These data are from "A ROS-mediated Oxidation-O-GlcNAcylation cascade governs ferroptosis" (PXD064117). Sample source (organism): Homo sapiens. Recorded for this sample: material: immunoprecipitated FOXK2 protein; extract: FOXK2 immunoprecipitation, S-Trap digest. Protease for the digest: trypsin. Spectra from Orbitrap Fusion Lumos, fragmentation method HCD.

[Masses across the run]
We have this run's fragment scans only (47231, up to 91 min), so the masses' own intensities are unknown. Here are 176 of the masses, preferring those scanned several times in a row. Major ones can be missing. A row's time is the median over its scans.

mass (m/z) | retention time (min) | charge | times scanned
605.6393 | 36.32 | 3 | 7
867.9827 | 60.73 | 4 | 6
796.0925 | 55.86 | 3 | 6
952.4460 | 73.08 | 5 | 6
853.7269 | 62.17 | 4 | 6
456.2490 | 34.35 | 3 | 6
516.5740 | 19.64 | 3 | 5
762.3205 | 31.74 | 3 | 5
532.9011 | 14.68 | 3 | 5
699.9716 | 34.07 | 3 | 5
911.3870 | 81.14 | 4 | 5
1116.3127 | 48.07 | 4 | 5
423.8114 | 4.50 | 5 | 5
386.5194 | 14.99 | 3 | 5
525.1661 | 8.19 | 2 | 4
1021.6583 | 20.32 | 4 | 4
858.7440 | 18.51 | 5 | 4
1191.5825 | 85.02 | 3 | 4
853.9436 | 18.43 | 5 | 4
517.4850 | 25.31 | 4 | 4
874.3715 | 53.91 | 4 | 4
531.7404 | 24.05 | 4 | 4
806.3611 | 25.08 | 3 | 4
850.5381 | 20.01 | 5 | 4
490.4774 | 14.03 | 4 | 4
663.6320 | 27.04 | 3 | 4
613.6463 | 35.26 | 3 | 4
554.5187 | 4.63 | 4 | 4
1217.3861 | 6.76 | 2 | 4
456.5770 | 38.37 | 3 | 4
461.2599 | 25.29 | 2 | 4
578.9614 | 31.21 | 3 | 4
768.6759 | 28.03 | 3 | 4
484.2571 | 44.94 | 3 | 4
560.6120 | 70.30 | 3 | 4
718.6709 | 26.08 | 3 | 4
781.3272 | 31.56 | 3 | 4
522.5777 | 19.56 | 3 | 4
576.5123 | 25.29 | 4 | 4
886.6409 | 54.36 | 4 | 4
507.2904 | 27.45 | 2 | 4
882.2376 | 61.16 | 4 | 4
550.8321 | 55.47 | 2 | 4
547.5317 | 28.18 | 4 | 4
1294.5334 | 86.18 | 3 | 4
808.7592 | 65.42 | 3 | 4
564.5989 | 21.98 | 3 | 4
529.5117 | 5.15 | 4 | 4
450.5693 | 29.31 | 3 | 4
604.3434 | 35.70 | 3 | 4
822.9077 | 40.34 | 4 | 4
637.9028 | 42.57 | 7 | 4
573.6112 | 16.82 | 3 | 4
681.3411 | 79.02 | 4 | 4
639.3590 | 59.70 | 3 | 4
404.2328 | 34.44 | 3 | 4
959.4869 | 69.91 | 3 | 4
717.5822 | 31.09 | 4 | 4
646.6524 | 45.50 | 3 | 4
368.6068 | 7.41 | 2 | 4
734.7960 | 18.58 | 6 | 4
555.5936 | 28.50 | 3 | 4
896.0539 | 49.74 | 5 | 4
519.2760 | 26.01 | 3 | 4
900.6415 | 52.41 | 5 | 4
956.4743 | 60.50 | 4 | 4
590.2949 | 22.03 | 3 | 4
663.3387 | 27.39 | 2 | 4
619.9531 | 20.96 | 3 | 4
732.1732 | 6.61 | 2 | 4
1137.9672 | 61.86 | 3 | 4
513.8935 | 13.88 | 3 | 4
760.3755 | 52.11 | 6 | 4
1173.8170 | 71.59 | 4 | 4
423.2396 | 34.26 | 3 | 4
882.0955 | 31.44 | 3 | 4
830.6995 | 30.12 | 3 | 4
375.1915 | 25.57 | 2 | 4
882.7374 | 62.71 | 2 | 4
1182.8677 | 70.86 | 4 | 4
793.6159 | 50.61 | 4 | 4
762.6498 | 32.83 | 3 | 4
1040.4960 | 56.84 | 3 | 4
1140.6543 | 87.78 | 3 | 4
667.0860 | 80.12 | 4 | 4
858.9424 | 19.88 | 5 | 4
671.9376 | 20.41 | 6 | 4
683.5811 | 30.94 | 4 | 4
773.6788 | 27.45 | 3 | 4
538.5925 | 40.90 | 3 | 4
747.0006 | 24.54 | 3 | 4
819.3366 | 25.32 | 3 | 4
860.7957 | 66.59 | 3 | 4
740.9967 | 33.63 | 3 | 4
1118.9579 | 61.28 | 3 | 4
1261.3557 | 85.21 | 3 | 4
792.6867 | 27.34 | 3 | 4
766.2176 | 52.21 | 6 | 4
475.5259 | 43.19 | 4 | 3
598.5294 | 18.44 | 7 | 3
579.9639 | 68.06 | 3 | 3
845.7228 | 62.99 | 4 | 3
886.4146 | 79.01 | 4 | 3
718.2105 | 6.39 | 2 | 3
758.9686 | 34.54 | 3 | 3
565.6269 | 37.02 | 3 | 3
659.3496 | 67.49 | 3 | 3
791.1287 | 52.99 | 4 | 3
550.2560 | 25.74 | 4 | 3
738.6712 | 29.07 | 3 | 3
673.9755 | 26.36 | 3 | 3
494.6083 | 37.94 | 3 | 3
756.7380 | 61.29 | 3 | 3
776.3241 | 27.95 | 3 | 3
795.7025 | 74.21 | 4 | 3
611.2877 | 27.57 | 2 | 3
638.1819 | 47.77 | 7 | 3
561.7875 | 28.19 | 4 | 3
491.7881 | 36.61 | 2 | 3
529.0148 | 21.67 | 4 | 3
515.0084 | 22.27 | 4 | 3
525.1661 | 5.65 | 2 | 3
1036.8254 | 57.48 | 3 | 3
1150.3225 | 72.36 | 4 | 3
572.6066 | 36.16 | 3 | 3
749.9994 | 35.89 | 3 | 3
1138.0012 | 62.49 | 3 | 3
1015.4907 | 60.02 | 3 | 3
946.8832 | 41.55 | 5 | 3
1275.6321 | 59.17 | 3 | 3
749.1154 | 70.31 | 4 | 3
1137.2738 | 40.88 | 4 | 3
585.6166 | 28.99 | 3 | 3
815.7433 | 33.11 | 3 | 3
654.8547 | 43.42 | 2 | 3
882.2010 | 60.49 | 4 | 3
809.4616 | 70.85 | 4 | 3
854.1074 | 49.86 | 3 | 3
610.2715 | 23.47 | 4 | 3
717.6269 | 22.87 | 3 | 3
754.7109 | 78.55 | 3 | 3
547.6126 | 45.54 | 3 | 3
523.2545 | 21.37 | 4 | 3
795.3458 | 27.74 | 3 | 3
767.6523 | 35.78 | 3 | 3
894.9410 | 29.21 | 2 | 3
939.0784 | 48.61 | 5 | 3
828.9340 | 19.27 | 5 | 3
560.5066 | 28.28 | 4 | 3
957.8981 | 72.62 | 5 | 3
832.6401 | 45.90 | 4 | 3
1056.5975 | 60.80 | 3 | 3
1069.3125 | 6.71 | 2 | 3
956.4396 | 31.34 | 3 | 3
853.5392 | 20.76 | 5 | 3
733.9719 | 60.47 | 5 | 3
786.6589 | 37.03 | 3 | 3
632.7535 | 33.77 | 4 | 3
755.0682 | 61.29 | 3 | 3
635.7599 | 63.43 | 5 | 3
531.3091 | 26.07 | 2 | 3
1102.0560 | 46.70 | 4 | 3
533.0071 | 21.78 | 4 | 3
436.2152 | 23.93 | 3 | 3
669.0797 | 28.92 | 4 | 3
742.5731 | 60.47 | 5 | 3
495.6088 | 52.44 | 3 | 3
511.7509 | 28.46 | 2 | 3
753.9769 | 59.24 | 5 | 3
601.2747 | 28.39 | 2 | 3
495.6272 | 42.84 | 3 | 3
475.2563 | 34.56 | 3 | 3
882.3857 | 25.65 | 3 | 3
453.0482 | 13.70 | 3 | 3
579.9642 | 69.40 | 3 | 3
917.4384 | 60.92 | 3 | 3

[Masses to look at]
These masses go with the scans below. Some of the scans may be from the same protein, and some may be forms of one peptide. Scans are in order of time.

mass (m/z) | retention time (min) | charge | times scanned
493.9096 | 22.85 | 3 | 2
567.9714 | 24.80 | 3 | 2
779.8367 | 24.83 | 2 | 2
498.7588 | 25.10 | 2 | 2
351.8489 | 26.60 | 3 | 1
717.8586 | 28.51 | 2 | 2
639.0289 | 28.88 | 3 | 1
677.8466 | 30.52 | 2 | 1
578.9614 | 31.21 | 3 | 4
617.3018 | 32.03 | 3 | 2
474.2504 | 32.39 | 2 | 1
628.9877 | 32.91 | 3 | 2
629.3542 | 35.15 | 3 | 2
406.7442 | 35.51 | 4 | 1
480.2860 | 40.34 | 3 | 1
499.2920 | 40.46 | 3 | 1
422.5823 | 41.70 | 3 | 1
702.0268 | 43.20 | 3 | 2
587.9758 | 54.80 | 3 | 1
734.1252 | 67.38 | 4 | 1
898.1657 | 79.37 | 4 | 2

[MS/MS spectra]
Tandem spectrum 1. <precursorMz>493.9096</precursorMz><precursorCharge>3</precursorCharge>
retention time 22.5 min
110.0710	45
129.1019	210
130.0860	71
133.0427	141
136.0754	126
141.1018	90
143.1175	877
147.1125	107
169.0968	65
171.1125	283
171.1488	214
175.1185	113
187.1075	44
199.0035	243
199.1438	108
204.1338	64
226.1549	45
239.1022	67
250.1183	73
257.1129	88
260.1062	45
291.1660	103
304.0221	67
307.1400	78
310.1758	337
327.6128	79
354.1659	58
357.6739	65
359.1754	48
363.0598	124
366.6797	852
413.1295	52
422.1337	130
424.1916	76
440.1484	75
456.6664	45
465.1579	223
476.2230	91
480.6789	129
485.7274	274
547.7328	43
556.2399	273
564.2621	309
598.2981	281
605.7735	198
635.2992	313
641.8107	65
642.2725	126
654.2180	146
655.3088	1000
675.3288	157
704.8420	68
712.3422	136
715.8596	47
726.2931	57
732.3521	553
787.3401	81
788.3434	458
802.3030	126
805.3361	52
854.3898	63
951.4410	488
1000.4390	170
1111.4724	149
Matched peaks: y1+ at 147.11, y2+ at 310.18, y5+ at 726.29, y6+ at 854.39, y7+ at 951.44, y7++ at 476.22, y8+ at 1111.47, y8++ at 556.24, y9++ at 605.77, y10++ at 655.31, y11++ at 704.84, b2+ at 171.11, y1-H2O+ at 129.10, y1-NH3+ at 130.09, a2+ at 143.12, int. VVC(+57.02) at 359.18, int. ED(+57.02)Y at 465.16, int. PKDED(+57.02) at 642.27, int. PKDED(+57.02)Y at 805.34, imm(C(cam)) at 133.04, imm(Y) at 136.08
Candidate: AVVVC(+57.02)PKDED(+57.02)YK
How sure: 25%
Competing matches: AVVVC(+57.02)PKD(+57.02)EDYK (25%); AVVVC(+57.02)PKDE(+57.02)DYK (25%)
The site of the modification is ambiguous.
Source protein: Heterogeneous nuclear ribonucleoprotein U (HNRNPU, Q00839), if the peptide is right

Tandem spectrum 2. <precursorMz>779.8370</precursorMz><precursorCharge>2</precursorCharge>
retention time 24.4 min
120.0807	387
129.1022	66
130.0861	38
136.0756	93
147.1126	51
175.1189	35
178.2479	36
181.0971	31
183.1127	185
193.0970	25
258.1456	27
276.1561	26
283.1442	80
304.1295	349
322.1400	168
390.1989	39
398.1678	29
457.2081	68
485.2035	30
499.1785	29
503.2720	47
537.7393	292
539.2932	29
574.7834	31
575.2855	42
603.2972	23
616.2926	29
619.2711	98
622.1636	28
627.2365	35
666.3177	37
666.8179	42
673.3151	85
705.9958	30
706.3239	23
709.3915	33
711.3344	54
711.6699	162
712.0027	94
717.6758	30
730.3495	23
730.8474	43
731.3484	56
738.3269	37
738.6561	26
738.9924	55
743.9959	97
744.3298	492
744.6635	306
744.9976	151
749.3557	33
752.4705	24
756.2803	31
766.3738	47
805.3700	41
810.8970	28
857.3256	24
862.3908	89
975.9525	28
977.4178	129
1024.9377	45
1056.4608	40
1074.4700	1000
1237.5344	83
Matched peaks: y1+ at 147.11, y7+ at 805.37, y8+ at 862.39, y9+ at 977.42, y10+ at 1074.47, y10++ at 537.74, y11+ at 1237.53, y11++ at 619.27, b3+ at 322.14, b4+ at 485.20, y1-H2O+ at 129.10, y1-NH3+ at 130.09, y5-NH3+ at 616.29, y10-H2O+ at 1056.46, b3-H2O+ at 304.13, a4+ at 457.21, imm(F) at 120.08, imm(Y) at 136.08
Candidate: SSFYPDGGDQE(+57.02)TAK
How sure: 35%
Source protein: Bcl-2-associated transcription factor 1 (BCLAF1, Q9NYF8), if the peptide is right

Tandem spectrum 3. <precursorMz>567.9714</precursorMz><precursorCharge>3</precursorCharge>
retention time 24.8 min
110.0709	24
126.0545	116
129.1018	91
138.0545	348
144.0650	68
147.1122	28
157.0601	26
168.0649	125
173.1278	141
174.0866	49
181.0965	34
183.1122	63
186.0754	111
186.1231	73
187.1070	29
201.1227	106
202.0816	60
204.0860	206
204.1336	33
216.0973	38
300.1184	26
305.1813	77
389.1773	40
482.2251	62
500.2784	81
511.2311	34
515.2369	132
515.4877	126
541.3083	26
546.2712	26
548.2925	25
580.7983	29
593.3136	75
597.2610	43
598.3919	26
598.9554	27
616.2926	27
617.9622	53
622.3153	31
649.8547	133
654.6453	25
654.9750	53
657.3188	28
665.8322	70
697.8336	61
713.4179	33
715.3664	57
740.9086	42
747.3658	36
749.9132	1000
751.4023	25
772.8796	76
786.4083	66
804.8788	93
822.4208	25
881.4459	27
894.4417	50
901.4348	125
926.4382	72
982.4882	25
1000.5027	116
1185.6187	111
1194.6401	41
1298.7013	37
Matched peaks: y1+ at 147.11, y2+ at 204.13, y3+ at 305.18, y5+ at 541.31, y8+ at 786.41, y9+ at 901.43, y10+ at 1000.50, y12+ at 1185.62, y12++ at 593.31, y13+ at 1298.70, y13++ at 649.85, b2+ at 201.12, b6+ at 598.39, b7+ at 713.42, b11++ at 548.29, b12+ at 1194.64, y1-H2O+ at 129.10, y2-H2O+ at 186.12, y2-NH3+ at 187.11, y10-H2O+ at 982.49, b2-H2O+ at 183.11, a2+ at 173.13, HexNAc fragment oxonium at 138.05, HexNAc fragment oxonium at 144.07, HexNAc-2H2O oxonium at 168.06, HexNAc-H2O oxonium at 186.08, HexNAc oxonium at 204.09, Y0+++ at 500.28, Y0++ at 749.91, imm(H) at 110.07
Candidate: SLIGKVDGTSHVTGK with O-linked sugar of composition HexNAc1 (+203.079 Da) (unlocalised)
How sure: 90%
Source protein: Proteinase-activated receptor 2 (F2RL1, P55085)

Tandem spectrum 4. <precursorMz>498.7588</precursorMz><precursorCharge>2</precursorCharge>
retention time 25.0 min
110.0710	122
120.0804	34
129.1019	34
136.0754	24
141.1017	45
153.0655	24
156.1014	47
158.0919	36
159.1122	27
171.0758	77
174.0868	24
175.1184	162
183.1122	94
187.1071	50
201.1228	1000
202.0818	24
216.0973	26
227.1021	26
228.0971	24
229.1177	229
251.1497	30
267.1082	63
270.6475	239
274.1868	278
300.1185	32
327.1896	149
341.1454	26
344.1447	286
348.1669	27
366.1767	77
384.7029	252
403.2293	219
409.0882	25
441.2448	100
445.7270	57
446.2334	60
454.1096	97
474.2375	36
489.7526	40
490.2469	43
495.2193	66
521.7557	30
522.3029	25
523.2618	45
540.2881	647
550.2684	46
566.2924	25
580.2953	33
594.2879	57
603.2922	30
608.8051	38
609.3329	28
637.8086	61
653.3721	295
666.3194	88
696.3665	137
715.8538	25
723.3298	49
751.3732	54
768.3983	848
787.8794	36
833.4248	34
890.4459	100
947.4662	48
Matched peaks: y1+ at 175.12, y2+ at 274.19, y3+ at 403.23, y4+ at 540.29, y4++ at 270.65, y5+ at 653.37, y5++ at 327.19, y6+ at 768.40, y6++ at 384.70, y7++ at 441.24, b2+ at 229.12, b3+ at 344.14, b5+ at 594.29, b6+ at 723.33, y1-NH3+ at 158.09, y4-NH3+ at 523.26, y6-NH3+ at 751.37, a2+ at 201.12, a5+ at 566.29, prec-H2O++ at 489.75, prec-NH3++ at 490.25, int. IH at 251.15, int. HE at 267.11, int. DIH at 366.18, int. DIHE at 495.22, imm(H) at 110.07
Candidate: DIDIHEVR
How sure: 99%
Source protein: Heterogeneous nuclear ribonucleoprotein U (HNRNPU, Q00839)

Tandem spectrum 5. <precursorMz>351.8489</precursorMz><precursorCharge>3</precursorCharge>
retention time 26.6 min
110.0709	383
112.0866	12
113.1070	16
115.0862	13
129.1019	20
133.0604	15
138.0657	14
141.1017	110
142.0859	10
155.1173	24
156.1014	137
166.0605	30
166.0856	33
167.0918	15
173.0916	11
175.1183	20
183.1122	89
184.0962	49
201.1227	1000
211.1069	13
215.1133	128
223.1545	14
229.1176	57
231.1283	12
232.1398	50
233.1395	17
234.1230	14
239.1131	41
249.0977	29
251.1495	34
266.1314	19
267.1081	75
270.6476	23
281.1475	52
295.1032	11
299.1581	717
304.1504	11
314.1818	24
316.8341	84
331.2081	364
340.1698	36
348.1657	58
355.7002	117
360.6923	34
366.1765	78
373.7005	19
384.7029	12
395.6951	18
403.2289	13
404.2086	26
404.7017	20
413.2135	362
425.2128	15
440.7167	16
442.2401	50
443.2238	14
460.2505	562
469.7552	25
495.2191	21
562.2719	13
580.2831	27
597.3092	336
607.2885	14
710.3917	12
Matched peaks: none made
Candidate: no reliable match

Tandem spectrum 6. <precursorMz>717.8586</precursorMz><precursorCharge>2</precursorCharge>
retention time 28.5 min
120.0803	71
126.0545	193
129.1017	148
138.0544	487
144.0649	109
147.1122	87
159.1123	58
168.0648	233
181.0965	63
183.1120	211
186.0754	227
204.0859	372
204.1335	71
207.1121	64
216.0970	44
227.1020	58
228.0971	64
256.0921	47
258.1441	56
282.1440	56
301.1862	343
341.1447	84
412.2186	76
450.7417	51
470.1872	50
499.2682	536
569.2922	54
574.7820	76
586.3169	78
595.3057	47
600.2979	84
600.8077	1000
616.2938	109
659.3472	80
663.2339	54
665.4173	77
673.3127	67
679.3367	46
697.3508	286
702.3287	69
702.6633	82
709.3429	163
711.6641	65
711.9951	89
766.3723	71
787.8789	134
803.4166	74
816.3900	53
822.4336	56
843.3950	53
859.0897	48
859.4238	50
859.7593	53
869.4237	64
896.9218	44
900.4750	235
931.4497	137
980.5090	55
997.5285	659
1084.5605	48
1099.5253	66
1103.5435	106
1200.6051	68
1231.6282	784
Matched peaks: y1+ at 147.11, y2+ at 204.13, y3+ at 301.19, y8+ at 803.42, y9+ at 900.48, y9++ at 450.74, y10+ at 997.53, y10++ at 499.27, y11+ at 1084.56, b9+ at 931.45, y1-H2O+ at 129.10, y4-NH3+ at 412.22, y10-NH3+ at 980.51, a2+ at 207.11, HexNAc fragment oxonium at 138.05, HexNAc fragment oxonium at 144.06, HexNAc-2H2O oxonium at 168.06, HexNAc-H2O oxonium at 186.08, HexNAc oxonium at 204.09, Y0+ at 1231.63, int. SPP at 282.14, int. PPSSSL at 569.29, int. PSSSLQ at 600.30, imm(F) at 120.08
Candidate: FSPPSSSLQPGK with O-linked sugar of composition HexNAc1 (+203.079 Da); the site is not settled
How sure: 90%
Source protein: Runt-related transcription factor 2 (RUNX2, Q13950)

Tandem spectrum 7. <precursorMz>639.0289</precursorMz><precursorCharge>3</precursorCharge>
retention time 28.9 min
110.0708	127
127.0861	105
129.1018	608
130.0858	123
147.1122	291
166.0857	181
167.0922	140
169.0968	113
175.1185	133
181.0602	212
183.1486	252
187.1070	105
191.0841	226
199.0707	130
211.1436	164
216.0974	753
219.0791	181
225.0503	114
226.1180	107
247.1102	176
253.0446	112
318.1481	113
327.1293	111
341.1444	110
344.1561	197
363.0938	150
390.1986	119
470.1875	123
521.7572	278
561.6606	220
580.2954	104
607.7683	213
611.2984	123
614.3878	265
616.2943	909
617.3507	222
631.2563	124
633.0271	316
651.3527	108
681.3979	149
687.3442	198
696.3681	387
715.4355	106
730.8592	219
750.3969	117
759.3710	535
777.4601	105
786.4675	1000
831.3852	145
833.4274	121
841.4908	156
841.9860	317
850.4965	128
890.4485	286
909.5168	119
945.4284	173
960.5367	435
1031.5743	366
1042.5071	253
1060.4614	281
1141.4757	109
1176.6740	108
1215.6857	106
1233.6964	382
Matched peaks: y1+ at 147.11, y6+ at 614.39, y7+ at 715.44, y8+ at 909.52, y11+ at 1233.70, y11++ at 617.35, y12++ at 681.40, y14++ at 786.47, y15++ at 850.50, b2+ at 216.10, b3+ at 344.16, b11++ at 651.35, y1-H2O+ at 129.10, y1-NH3+ at 130.09, y11-H2O+ at 1215.69, y14-H2O++ at 777.46, y15-H2O++ at 841.49, y15-NH3++ at 841.99, b2-NH3+ at 199.07, b3-NH3+ at 327.13, prec-H2O+++ at 633.03, imm(H) at 110.07
Candidate: SQQPLKPQVH(+57.02)TPVATVK
How sure: 90%
Source protein: SCY1-like protein 2 (SCYL2, Q6P3W7)

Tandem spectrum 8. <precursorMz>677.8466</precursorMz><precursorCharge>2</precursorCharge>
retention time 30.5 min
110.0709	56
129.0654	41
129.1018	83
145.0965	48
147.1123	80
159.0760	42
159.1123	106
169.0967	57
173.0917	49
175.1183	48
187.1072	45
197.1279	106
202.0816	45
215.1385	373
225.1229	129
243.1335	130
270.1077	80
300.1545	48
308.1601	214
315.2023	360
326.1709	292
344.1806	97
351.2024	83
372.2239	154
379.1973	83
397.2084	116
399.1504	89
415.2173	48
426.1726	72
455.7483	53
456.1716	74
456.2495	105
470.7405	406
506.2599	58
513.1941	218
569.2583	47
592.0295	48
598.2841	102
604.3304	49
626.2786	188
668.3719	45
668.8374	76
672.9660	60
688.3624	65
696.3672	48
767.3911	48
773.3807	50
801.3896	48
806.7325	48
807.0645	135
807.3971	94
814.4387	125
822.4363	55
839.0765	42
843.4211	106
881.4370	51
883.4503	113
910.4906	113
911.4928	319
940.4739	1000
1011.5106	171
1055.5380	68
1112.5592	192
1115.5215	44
Matched peaks: y1+ at 147.11, y3+ at 315.20, y7+ at 843.42, y8+ at 940.47, y8++ at 470.74, y9+ at 1011.51, y9++ at 506.26, y10+ at 1112.56, b2+ at 243.13, b3+ at 344.18, b4+ at 415.22, y1-H2O+ at 129.10, b2-H2O+ at 225.12, b3-H2O+ at 326.17, b4-H2O+ at 397.21, a2+ at 215.14, prec-H2O++ at 668.84, int. TA-CO at 145.10, int. AP at 169.10, int. TA at 173.09, int. PD(+57.02) at 270.11, int. PD(+57.02)E at 399.15, int. PD(+57.02)EN at 513.19, int. PD(+57.02)ENI at 626.28
Candidate: ELTAPD(+57.02)ENIPAK
How sure: 35%
Competing matches: ELTAPDE(+57.02)NIPAK (35%)
The site of the modification is ambiguous.
Source protein: DNA topoisomerase 1 (TOP1, P11387), if the peptide is right

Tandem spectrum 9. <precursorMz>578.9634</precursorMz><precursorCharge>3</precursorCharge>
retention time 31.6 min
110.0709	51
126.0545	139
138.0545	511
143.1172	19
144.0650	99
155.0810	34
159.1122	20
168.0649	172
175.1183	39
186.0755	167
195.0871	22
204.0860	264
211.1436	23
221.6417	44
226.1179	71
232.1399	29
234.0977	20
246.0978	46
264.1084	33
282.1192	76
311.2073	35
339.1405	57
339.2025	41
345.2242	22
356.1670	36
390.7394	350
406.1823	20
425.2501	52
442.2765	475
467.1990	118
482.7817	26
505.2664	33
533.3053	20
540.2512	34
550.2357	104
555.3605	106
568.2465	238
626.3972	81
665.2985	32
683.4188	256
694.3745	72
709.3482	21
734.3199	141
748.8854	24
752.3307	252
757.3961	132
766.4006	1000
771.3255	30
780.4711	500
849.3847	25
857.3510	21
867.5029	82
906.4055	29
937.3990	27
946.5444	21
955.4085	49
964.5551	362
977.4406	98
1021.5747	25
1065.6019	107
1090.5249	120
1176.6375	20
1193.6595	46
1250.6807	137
Matched peaks: y1+ at 175.12, y2+ at 232.14, y3+ at 345.22, y4+ at 442.28, y4++ at 221.64, y5+ at 555.36, y6+ at 626.40, y7+ at 683.42, y8+ at 780.47, y8++ at 390.74, y9+ at 867.50, y10+ at 964.56, y10++ at 482.78, y11+ at 1065.60, y11++ at 533.31, y12+ at 1193.66, y13+ at 1250.68, y14++ at 694.37, b3+ at 282.12, b4+ at 339.14, b5+ at 467.20, b6+ at 568.25, b7+ at 665.30, b8+ at 752.33, b9+ at 849.38, b10+ at 906.41, b11+ at 977.44, b12+ at 1090.52, y4-NH3+ at 425.25, y10-H2O+ at 946.54, y12-NH3+ at 1176.64, b3-H2O+ at 264.11, b6-H2O+ at 550.24, b8-H2O+ at 734.32, a6+ at 540.25, HexNAc fragment oxonium at 138.05, HexNAc fragment oxonium at 144.07, HexNAc-2H2O oxonium at 168.06, HexNAc-H2O oxonium at 186.08, HexNAc oxonium at 204.09, Y0++ at 766.40, int. PG at 155.08, int. HG at 195.09, int. LP at 211.14, int. PGA at 226.12, int. PGAL at 339.20, imm(H) at 110.07
Candidate: GSHGQTPSPGALPLGR and O-linked sugar of composition HexNAc1 (+203.079 Da), position not fixed by the fragments
How sure: 90%
Source protein: Synapsin-1 (SYN1, P17600)

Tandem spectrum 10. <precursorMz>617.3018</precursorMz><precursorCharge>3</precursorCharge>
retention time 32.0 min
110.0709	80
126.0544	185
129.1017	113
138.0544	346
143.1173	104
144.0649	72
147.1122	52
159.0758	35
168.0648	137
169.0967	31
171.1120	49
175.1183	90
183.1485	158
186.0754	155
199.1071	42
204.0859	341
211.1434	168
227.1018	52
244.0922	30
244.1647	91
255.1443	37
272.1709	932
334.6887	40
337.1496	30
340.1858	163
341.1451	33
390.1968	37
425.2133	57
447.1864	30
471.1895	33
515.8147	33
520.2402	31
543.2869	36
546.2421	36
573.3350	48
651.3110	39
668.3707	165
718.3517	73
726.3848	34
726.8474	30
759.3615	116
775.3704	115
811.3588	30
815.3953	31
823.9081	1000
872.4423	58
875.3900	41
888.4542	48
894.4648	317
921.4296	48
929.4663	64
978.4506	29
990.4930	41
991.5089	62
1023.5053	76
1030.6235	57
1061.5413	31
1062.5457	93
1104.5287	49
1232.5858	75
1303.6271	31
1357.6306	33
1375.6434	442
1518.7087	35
Matched peaks: y1+ at 175.12, y2+ at 272.17, y6+ at 718.35, y7+ at 775.37, y8+ at 888.45, y10+ at 1104.53, y12+ at 1232.59, y13+ at 1303.63, y15+ at 1518.71, b6+ at 543.29, b8+ at 759.36, b9+ at 872.44, b10+ at 929.47, b14+ at 1375.64, y2-NH3+ at 255.14, b2-NH3+ at 199.11, b14-H2O+ at 1357.63, HexNAc fragment oxonium at 138.05, HexNAc fragment oxonium at 144.06, HexNAc-2H2O oxonium at 168.06, HexNAc-H2O oxonium at 186.08, HexNAc oxonium at 204.09, Y0++ at 823.91, int. LG-CO at 143.12, int. AS at 159.08, int. LG at 171.11, int. PFSD at 447.19
Candidate: KSQAGASELGPFSDPR + O-linked sugar of composition HexNAc1 (+203.079 Da) (site open)
How sure: 90%
Source protein: Runt-related transcription factor 2 (RUNX2, Q13950)

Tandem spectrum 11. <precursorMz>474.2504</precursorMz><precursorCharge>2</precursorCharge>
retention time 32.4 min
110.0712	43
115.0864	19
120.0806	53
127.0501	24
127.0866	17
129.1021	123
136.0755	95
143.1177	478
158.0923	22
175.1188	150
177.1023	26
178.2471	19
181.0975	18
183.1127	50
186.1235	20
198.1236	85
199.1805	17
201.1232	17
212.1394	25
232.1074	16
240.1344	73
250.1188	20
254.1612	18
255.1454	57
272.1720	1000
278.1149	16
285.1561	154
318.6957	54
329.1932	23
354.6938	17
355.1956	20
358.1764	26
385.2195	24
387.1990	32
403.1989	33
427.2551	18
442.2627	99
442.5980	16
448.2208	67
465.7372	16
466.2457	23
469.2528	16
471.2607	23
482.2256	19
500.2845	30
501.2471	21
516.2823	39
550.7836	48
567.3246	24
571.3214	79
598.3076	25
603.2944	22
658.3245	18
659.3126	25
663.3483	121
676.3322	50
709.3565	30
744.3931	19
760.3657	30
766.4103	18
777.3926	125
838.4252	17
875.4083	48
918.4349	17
Matched peaks: y1+ at 175.12, y2+ at 272.17, y3+ at 387.20, y4+ at 500.28, y5+ at 663.35, y6+ at 777.39, b2+ at 285.16, b3+ at 448.22, b5+ at 676.33, y1-NH3+ at 158.09, y2-H2O+ at 254.16, y2-NH3+ at 255.15, y6-NH3+ at 760.37, b5-H2O+ at 658.32, b5-NH3+ at 659.31, a1+ at 143.12, prec-NH3++ at 465.74, int. NY-CO at 250.12, int. NY at 278.11, imm(Y) at 136.08
Candidate: (+57.02)-LNYLDPR
How sure: 90%
Source protein: DNA topoisomerase 1 (TOP1, P11387) (or a close relative)

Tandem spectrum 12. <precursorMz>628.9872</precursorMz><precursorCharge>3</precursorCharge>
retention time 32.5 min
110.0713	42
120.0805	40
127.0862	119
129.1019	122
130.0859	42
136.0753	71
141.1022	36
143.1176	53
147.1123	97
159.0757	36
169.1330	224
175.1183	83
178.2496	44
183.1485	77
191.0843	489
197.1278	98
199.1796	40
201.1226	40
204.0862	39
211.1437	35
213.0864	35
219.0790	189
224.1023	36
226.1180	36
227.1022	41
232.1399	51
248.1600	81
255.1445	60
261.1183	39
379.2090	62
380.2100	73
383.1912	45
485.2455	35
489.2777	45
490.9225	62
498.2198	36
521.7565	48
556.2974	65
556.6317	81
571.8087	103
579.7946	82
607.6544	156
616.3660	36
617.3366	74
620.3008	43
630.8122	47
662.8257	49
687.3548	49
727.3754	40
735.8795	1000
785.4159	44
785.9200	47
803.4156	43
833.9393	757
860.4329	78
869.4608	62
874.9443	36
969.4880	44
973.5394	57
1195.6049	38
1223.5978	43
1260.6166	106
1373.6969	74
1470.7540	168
Matched peaks: y1+ at 147.11, y2+ at 248.16, y6+ at 616.37, y9+ at 973.54, y11+ at 1260.62, y11++ at 630.81, y12+ at 1373.70, y12++ at 687.35, y13+ at 1470.75, y13++ at 735.88, y14++ at 785.42, y15++ at 833.94, y15+++ at 556.30, y16++ at 869.46, b2+ at 219.08, y1-H2O+ at 129.10, y1-NH3+ at 130.09, a2+ at 191.08, prec-CH4SO+++ at 607.65, int. AS at 159.08, int. PV-CO at 169.13, int. PL-CO at 183.15, int. PV at 197.13, int. SL at 201.12, int. PL at 211.14, int. PLDD(+57.02) at 498.22, y15+++ isotope at 556.63, y14++ isotope at 785.92
Candidate: M(+15.99)APVPLDD(+57.02)SNRPASLTK
How sure: 40%
Competing matches: M(+15.99)APVPLD(+57.02)DSNRPASLTK (35%)
The site of the modification is ambiguous.
Source protein: Bcl-2-associated transcription factor 1 (BCLAF1, Q9NYF8), if the peptide is right

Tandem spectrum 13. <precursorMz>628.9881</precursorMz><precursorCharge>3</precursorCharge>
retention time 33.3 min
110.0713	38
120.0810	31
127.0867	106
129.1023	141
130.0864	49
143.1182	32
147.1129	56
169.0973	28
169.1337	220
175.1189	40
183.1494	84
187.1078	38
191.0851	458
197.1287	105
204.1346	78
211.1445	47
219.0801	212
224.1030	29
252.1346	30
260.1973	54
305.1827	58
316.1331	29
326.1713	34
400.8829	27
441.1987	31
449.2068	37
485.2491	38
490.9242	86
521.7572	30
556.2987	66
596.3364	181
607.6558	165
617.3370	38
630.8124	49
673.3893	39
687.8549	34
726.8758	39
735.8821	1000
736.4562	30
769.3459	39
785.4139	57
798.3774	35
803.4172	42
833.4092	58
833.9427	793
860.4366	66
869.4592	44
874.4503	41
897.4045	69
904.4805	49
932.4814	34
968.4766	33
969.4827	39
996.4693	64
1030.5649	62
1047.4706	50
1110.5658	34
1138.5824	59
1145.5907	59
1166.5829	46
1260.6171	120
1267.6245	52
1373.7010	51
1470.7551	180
Matched peaks: none made
Candidate: none found

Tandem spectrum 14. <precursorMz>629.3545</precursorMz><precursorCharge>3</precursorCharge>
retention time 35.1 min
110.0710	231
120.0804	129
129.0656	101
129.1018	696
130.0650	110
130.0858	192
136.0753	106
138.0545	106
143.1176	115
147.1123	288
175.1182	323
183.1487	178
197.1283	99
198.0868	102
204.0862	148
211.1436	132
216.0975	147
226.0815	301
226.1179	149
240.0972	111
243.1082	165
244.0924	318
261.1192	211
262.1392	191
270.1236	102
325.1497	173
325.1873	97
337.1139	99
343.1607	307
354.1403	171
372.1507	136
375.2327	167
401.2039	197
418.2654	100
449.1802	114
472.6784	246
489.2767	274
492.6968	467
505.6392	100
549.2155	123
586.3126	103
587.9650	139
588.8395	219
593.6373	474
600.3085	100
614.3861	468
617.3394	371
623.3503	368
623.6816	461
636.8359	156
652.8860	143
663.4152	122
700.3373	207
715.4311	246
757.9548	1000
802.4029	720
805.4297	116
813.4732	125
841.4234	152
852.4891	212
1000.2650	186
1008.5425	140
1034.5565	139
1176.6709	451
Relative to scan 7, the neutral mass is about 29.02 Da lighter. Shared peaks include that scan's y1+, y6+ and y7+. Shifted by that mass, divided by the ion's charge: that scan's b11++ to 636.84.
Matched peaks: y1+ at 147.11, y4+ at 418.27, y6+ at 614.39, y7+ at 715.43, y8+ at 852.49, y11+ at 1176.67, y11++ at 588.84, y12++ at 652.89, y14++ at 757.95, y14+++ at 505.64, b2+ at 244.09, b3+ at 372.15, b9+ at 1034.56, b10++ at 586.31, b11++ at 636.84, y1-H2O+ at 129.10, y1-NH3+ at 130.09, y15-NH3++ at 813.47, b2-H2O+ at 226.08, b3-H2O+ at 354.14, a2+ at 216.10, prec-H2O+++ at 623.35, prec-NH3+++ at 623.68, int. PL-CO at 183.15, int. PV at 197.13, int. PL at 211.14, int. QP at 226.12, int. PQV at 325.19, int. PLKPQV at 663.42, imm(H) at 110.07
Candidate: (+27.99)-SQQPLKPQVHTPVATVK
How sure: 80%
Source protein: SCY1-like protein 2 (SCYL2, Q6P3W7), if the peptide is right

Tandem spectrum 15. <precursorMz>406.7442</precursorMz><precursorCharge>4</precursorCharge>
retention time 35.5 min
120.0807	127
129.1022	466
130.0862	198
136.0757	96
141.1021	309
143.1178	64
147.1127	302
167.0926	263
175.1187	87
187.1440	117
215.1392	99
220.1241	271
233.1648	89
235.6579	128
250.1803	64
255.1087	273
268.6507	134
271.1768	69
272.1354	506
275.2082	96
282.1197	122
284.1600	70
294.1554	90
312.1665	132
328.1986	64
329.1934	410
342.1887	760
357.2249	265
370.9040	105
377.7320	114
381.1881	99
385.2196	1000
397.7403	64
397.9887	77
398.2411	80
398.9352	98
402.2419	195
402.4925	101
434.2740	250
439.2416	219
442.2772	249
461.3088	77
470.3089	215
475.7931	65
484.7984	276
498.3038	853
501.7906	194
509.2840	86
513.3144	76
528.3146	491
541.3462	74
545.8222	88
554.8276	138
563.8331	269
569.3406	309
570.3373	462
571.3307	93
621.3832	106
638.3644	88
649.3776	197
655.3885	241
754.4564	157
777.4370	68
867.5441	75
Matched peaks: y1+ at 147.11, y2+ at 275.21, y4+ at 461.31, y5+ at 655.39, y5++ at 328.20, y6+ at 754.46, y6++ at 377.73, y7+ at 867.54, y7++ at 434.27, y8++ at 484.80, y9++ at 528.31, y10++ at 563.83, b2+ at 272.14, b3+ at 385.22, b4+ at 498.30, b5+ at 569.34, y1-H2O+ at 129.10, y1-NH3+ at 130.09, y8-H2O++ at 475.79, y10-H2O++ at 554.83, b2-NH3+ at 255.11, b6-H2O+ at 638.36, a3+ at 357.22, a4+ at 470.31, a5+ at 541.35, prec-H2O++++ at 402.24, int. TL-CO at 187.14, int. TL at 215.14, int. H(+57.02)S at 282.12, int. VH(+57.02) at 294.16, int. VH(+57.02)S at 381.19, int. H(+57.02)SVK at 509.28, prec-H2O++++ isotope at 402.49
Candidate: DRLLASTLVH(+57.02)SVKK
How sure: 90%
Source protein: Bcl-2-associated transcription factor 1 (BCLAF1, Q9NYF8)

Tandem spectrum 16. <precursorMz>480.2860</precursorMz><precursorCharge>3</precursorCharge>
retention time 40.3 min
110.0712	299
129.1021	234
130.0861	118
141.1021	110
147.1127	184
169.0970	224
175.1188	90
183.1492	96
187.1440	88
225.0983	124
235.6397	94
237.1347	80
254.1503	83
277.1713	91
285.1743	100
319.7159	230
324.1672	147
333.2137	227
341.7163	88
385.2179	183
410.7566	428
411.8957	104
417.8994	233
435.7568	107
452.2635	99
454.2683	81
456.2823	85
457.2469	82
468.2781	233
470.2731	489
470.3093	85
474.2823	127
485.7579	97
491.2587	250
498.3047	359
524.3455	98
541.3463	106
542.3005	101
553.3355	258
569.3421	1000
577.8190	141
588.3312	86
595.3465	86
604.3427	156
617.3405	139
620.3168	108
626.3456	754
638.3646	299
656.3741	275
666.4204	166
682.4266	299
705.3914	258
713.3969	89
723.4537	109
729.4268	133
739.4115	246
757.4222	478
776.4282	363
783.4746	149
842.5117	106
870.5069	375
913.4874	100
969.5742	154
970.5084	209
Against scan 15, this peptide measures about 185.11 Da lighter. Shared peaks include scan 15's b3+, b4+, b5+ and y1+. Shifted by that mass, divided by the ion's charge: scan 15's y5+ to 470.27 (y4+ here), y5++ to 235.64 (y4++ here), y7+ to 682.43 (y6+ here), y7++ to 341.72 (y6++ here).
Matched peaks: y1+ at 147.11, y3+ at 333.21, y4+ at 470.27, y4++ at 235.64, y6+ at 682.43, y6++ at 341.72, y7+ at 783.47, b3+ at 385.22, b4+ at 498.30, b5+ at 569.34, b5++ at 285.17, b6+ at 656.37, b7+ at 757.42, b8+ at 870.51, b8++ at 435.76, b9+ at 969.57, y1-H2O+ at 129.10, y1-NH3+ at 130.09, y4-H2O+ at 452.26, b6-H2O+ at 638.36, b7-H2O+ at 739.41, b11-H2O++ at 588.33, a4+ at 470.31, a5+ at 541.35, a7+ at 729.43, a8+ at 842.51, prec-H2O+++ at 474.28, int. HS at 225.10, int. VH at 237.13, int. VHS at 324.17, imm(H) at 110.07
Candidate: DRLLASTLVHSVK
How sure: 99%
Source protein: Bcl-2-associated transcription factor 1 (BCLAF1, Q9NYF8)
Apparently also in the isolation window: VKVEPIPAIGHATLGTASR/4 at m/z 480.03, with y1+ at 175.12, b4+ at 456.28, y5+ at 491.26, b5+ at 553.34, y6+ at 604.34, b6+ at 666.42, y7+ at 705.39, y8+ at 776.43, y9+ at 913.49, y10+ at 970.51

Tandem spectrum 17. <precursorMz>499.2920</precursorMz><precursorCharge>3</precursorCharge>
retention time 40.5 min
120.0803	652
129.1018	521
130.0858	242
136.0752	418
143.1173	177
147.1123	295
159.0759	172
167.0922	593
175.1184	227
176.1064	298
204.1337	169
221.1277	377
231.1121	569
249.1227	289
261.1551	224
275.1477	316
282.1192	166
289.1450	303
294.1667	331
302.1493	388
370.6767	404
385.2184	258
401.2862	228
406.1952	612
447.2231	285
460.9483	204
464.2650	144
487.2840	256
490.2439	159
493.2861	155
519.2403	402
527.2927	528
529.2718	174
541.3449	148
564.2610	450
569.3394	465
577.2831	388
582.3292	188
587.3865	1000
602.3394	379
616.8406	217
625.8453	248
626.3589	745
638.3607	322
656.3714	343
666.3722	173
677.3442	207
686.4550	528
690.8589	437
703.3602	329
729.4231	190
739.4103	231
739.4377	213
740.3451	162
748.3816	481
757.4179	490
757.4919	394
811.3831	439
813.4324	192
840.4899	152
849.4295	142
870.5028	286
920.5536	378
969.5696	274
Compared with scan 16, the neutral mass is about 57.02 Da heavier. Recurring here: that scan's b3+, b5+, b6+, b7+, b8+, b9+ and y1+. Shifted by that mass: that scan's y4+ to 527.29, y6+ to 739.44, y7+ to 840.49.
Matched peaks: y1+ at 147.11, y4+ at 527.29, y5+ at 626.36, y6+ at 739.44, y7+ at 840.49, y8++ at 464.27, y12+++ at 460.95, b3+ at 385.22, b5+ at 569.34, b6+ at 656.37, b7+ at 757.42, b8+ at 870.50, b9+ at 969.57, b10++ at 582.33, b11++ at 625.85, y1-H2O+ at 129.10, y1-NH3+ at 130.09, b6-H2O+ at 638.36, b7-H2O+ at 739.41, b11-H2O++ at 616.84, b12-H2O++ at 666.37, a5+ at 541.34, a7+ at 729.42, prec-H2O+++ at 493.29
Candidate: DRLLASTLVH(+57.02)SVK
How sure: 90%
Source protein: Bcl-2-associated transcription factor 1 (BCLAF1, Q9NYF8)

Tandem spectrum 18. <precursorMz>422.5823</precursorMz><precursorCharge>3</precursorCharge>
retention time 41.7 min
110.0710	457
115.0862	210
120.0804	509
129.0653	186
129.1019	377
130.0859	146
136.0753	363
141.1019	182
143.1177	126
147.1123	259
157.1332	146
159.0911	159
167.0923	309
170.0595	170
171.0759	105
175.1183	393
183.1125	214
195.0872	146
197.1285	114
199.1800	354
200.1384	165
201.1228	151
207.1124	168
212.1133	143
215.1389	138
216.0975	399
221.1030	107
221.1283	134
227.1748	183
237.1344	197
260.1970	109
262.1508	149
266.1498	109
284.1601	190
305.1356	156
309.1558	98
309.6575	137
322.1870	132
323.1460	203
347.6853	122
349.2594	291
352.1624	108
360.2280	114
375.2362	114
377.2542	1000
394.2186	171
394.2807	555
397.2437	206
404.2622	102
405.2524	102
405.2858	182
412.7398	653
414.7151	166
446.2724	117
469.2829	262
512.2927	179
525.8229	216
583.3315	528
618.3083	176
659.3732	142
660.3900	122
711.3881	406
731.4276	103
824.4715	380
Matched peaks: y1+ at 175.12, y2+ at 262.15, y3+ at 375.24, y4+ at 512.29, y5+ at 583.33, y6+ at 711.39, y7+ at 824.47, y7++ at 412.74, y8++ at 469.28, y9++ at 525.82, b2+ at 216.10, y6-NH3++ at 347.69, int. AHL at 322.19, imm(H) at 110.07
Candidate: TNLLLQAHLSR
How sure: 99%
Source protein: U5 small nuclear ribonucleoprotein 200 kDa helicase (SNRNP200, O75643)

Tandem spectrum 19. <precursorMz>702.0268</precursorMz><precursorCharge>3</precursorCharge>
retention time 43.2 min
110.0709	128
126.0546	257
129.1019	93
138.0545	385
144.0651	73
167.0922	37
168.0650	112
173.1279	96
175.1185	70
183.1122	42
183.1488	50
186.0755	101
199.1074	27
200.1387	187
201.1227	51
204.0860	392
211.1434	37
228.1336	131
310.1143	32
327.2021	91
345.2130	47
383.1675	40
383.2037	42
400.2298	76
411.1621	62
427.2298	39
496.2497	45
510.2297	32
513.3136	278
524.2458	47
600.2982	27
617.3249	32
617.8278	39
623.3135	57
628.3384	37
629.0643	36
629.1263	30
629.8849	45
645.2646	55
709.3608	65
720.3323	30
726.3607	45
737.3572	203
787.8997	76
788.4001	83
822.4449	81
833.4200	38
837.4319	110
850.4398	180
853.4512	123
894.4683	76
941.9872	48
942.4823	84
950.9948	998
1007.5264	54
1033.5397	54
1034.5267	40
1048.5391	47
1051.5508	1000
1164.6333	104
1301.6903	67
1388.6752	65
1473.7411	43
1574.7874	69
Matched peaks: y1+ at 175.12, y3+ at 400.23, y4+ at 513.31, y5+ at 628.34, y7+ at 853.45, y7++ at 427.23, y9+ at 1051.55, y10+ at 1164.63, y11+ at 1301.69, y13+ at 1473.74, y14+ at 1574.79, y14++ at 787.90, y15++ at 837.43, b2+ at 228.13, b3+ at 327.20, b6+ at 600.30, b7+ at 737.36, b8+ at 850.44, b10+ at 1048.54, b13+ at 1388.68, y3-NH3+ at 383.20, y9-H2O+ at 1033.54, y9-NH3+ at 1034.53, b7-NH3+ at 720.33, b8-NH3+ at 833.42, a2+ at 200.14, a7+ at 709.36, a8+ at 822.44, HexNAc fragment oxonium at 138.05, HexNAc fragment oxonium at 144.07, HexNAc-2H2O oxonium at 168.07, HexNAc-H2O oxonium at 186.08, HexNAc oxonium at 204.09, Y0++ at 950.99, int. VT-CO at 173.13, int. VT-H2O at 183.11, int. IP-CO at 183.15, int. PT at 199.11, int. VT at 201.12, int. IP at 211.14, int. GDH at 310.11, int. TGDH at 411.16, imm(H) at 110.07, y14++ isotope at 788.40
Candidate: NLVTGDHIPTPQDLPQR with O-linked sugar of composition HexNAc1 (+203.079 Da); the site is not settled
How sure: 90%
Source protein: Alpha-endosulfine (ENSA, O43768)

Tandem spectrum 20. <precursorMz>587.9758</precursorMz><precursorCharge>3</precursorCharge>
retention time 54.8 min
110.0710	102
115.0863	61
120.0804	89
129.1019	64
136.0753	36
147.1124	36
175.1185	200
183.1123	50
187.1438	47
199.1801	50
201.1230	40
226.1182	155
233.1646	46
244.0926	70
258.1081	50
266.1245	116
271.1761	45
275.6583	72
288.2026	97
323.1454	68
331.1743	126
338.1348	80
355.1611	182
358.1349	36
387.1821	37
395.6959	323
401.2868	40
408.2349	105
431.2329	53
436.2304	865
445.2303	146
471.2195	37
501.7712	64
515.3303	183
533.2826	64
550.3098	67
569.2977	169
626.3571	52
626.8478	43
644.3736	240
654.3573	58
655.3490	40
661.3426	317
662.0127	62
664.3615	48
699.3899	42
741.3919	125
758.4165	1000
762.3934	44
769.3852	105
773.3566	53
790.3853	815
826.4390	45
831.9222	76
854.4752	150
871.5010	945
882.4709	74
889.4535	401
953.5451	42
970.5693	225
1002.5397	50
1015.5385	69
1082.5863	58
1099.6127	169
Matched peaks: y1+ at 175.12, y2+ at 288.20, y3+ at 401.29, y4+ at 515.33, y5+ at 644.37, b2+ at 266.12, b3+ at 323.15, b4+ at 436.23, b5+ at 533.28, b6+ at 661.34, b6++ at 331.17, b7+ at 790.39, b7++ at 395.70, b8+ at 889.45, b8++ at 445.23, b9+ at 1002.54, b9++ at 501.77, y2-NH3+ at 271.18, y5-H2O+ at 626.36, y6-H2O+ at 741.39, y7-H2O+ at 854.48, y8-H2O+ at 953.55, y9-H2O+ at 1082.59, y11-H2O++ at 654.36, b7-NH3+ at 773.36, b7-NH3++ at 387.18, a4+ at 408.23, a7+ at 762.39, int. PQ at 226.12, int. EN at 244.09, int. QE at 258.11, int. PQE at 355.16, imm(H) at 110.07
Candidate: HQGLPQEVLN(+0.98)ENLLR via the M+1 peak
How sure: 90%
Source protein: Alpha-S1-casein (CSN1S1, P02662, Bos taurus), a common contaminant

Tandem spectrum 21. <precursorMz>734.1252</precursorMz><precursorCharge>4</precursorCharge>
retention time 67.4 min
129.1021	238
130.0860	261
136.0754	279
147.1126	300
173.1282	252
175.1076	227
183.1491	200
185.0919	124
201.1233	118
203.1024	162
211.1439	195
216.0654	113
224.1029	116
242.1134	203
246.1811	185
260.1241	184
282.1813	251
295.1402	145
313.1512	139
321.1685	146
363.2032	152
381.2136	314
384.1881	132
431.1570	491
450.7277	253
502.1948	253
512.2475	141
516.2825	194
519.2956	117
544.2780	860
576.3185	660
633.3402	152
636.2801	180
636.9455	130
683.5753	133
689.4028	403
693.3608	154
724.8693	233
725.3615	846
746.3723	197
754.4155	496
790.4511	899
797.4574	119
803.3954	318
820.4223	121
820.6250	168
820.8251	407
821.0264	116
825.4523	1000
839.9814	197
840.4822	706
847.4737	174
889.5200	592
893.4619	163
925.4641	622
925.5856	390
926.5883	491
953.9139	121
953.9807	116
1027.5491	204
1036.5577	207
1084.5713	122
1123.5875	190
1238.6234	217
Matched peaks: none made
Candidate: no reliable match

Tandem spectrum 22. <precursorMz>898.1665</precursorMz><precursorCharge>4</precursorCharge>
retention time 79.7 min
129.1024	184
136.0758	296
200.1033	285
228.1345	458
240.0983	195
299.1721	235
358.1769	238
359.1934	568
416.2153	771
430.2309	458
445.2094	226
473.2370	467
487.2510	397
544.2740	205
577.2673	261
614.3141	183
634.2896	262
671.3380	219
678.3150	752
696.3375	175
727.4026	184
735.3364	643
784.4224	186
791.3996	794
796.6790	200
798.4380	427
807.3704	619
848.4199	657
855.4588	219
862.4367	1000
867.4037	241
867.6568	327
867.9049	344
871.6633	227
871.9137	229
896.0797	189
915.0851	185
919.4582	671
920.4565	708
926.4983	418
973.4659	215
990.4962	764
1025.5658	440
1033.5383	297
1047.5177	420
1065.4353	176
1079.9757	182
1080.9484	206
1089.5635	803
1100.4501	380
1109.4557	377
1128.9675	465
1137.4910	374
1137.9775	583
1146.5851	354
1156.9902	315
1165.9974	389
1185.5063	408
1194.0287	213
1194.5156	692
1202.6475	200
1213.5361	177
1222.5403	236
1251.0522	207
Matched peaks: none made
Candidate: no reliable match

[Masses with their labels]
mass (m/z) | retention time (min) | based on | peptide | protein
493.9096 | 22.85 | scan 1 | AVVVC(+57.02)PKDED(+57.02)YK (only a guess) | HNRNPU, if the peptide is right
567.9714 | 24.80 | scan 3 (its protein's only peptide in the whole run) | SLIGKVDGTSHVTGK plus O-linked sugar of composition HexNAc1 (+203.079 Da), site not determined | F2RL1 (rests on one peptide)
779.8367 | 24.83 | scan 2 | SSFYPDGGDQE(+57.02)TAK (only a guess) | BCLAF1, if the peptide is right
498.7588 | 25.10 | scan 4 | DIDIHEVR | HNRNPU
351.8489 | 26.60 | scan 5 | not assigned | -
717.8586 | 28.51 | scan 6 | FSPPSSSLQPGK with O-linked sugar of composition HexNAc1 (+203.079 Da); the site is not settled | RUNX2
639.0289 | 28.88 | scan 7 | SQQPLKPQVH(+57.02)TPVATVK | SCYL2
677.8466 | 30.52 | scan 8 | ELTAPD(+57.02)ENIPAK (only a guess) | TOP1, if the peptide is right
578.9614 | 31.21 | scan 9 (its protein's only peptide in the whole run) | GSHGQTPSPGALPLGR with O-linked sugar of composition HexNAc1 (+203.079 Da); the site is not settled | SYN1 (rests on one peptide)
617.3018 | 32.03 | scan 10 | KSQAGASELGPFSDPR and O-linked sugar of composition HexNAc1 (+203.079 Da), position not fixed by the fragments | RUNX2
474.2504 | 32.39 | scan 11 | (+57.02)-LNYLDPR | TOP1 (or a close relative)
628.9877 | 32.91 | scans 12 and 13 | M(+15.99)APVPLDD(+57.02)SNRPASLTK (only a guess) | BCLAF1, if the peptide is right
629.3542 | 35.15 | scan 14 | (+27.99)-SQQPLKPQVHTPVATVK (uncertain) | SCYL2, if the peptide is right
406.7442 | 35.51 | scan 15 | DRLLASTLVH(+57.02)SVKK | BCLAF1
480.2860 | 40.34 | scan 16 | DRLLASTLVHSVK | BCLAF1
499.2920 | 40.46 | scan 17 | DRLLASTLVH(+57.02)SVK | BCLAF1
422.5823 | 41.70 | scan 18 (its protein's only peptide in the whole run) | TNLLLQAHLSR | SNRNP200 (rests on one peptide)
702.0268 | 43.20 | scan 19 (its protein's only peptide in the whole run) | NLVTGDHIPTPQDLPQR + O-linked sugar of composition HexNAc1 (+203.079 Da) (site open) | ENSA (rests on one peptide)
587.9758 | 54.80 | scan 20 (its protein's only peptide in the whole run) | HQGLPQEVLN(+0.98)ENLLR via the M+1 peak | CSN1S1 of Bos taurus, a contaminant (rests on one peptide)
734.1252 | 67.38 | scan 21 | not assigned | -
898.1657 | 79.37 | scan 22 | not assigned | -

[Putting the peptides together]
- Scans 6 and 10: 2 peptides of Runt-related transcription factor 2 (RUNX2, Q13950). These scans cover residues 27-38 and 359-374 of its 521 residues.
- Scans 15, 16 and 17: 2 peptides of Bcl-2-associated transcription factor 1 (BCLAF1, Q9NYF8). These scans cover residues 568-581 of its 920 residues. Scans 2 and 12 may belong here too.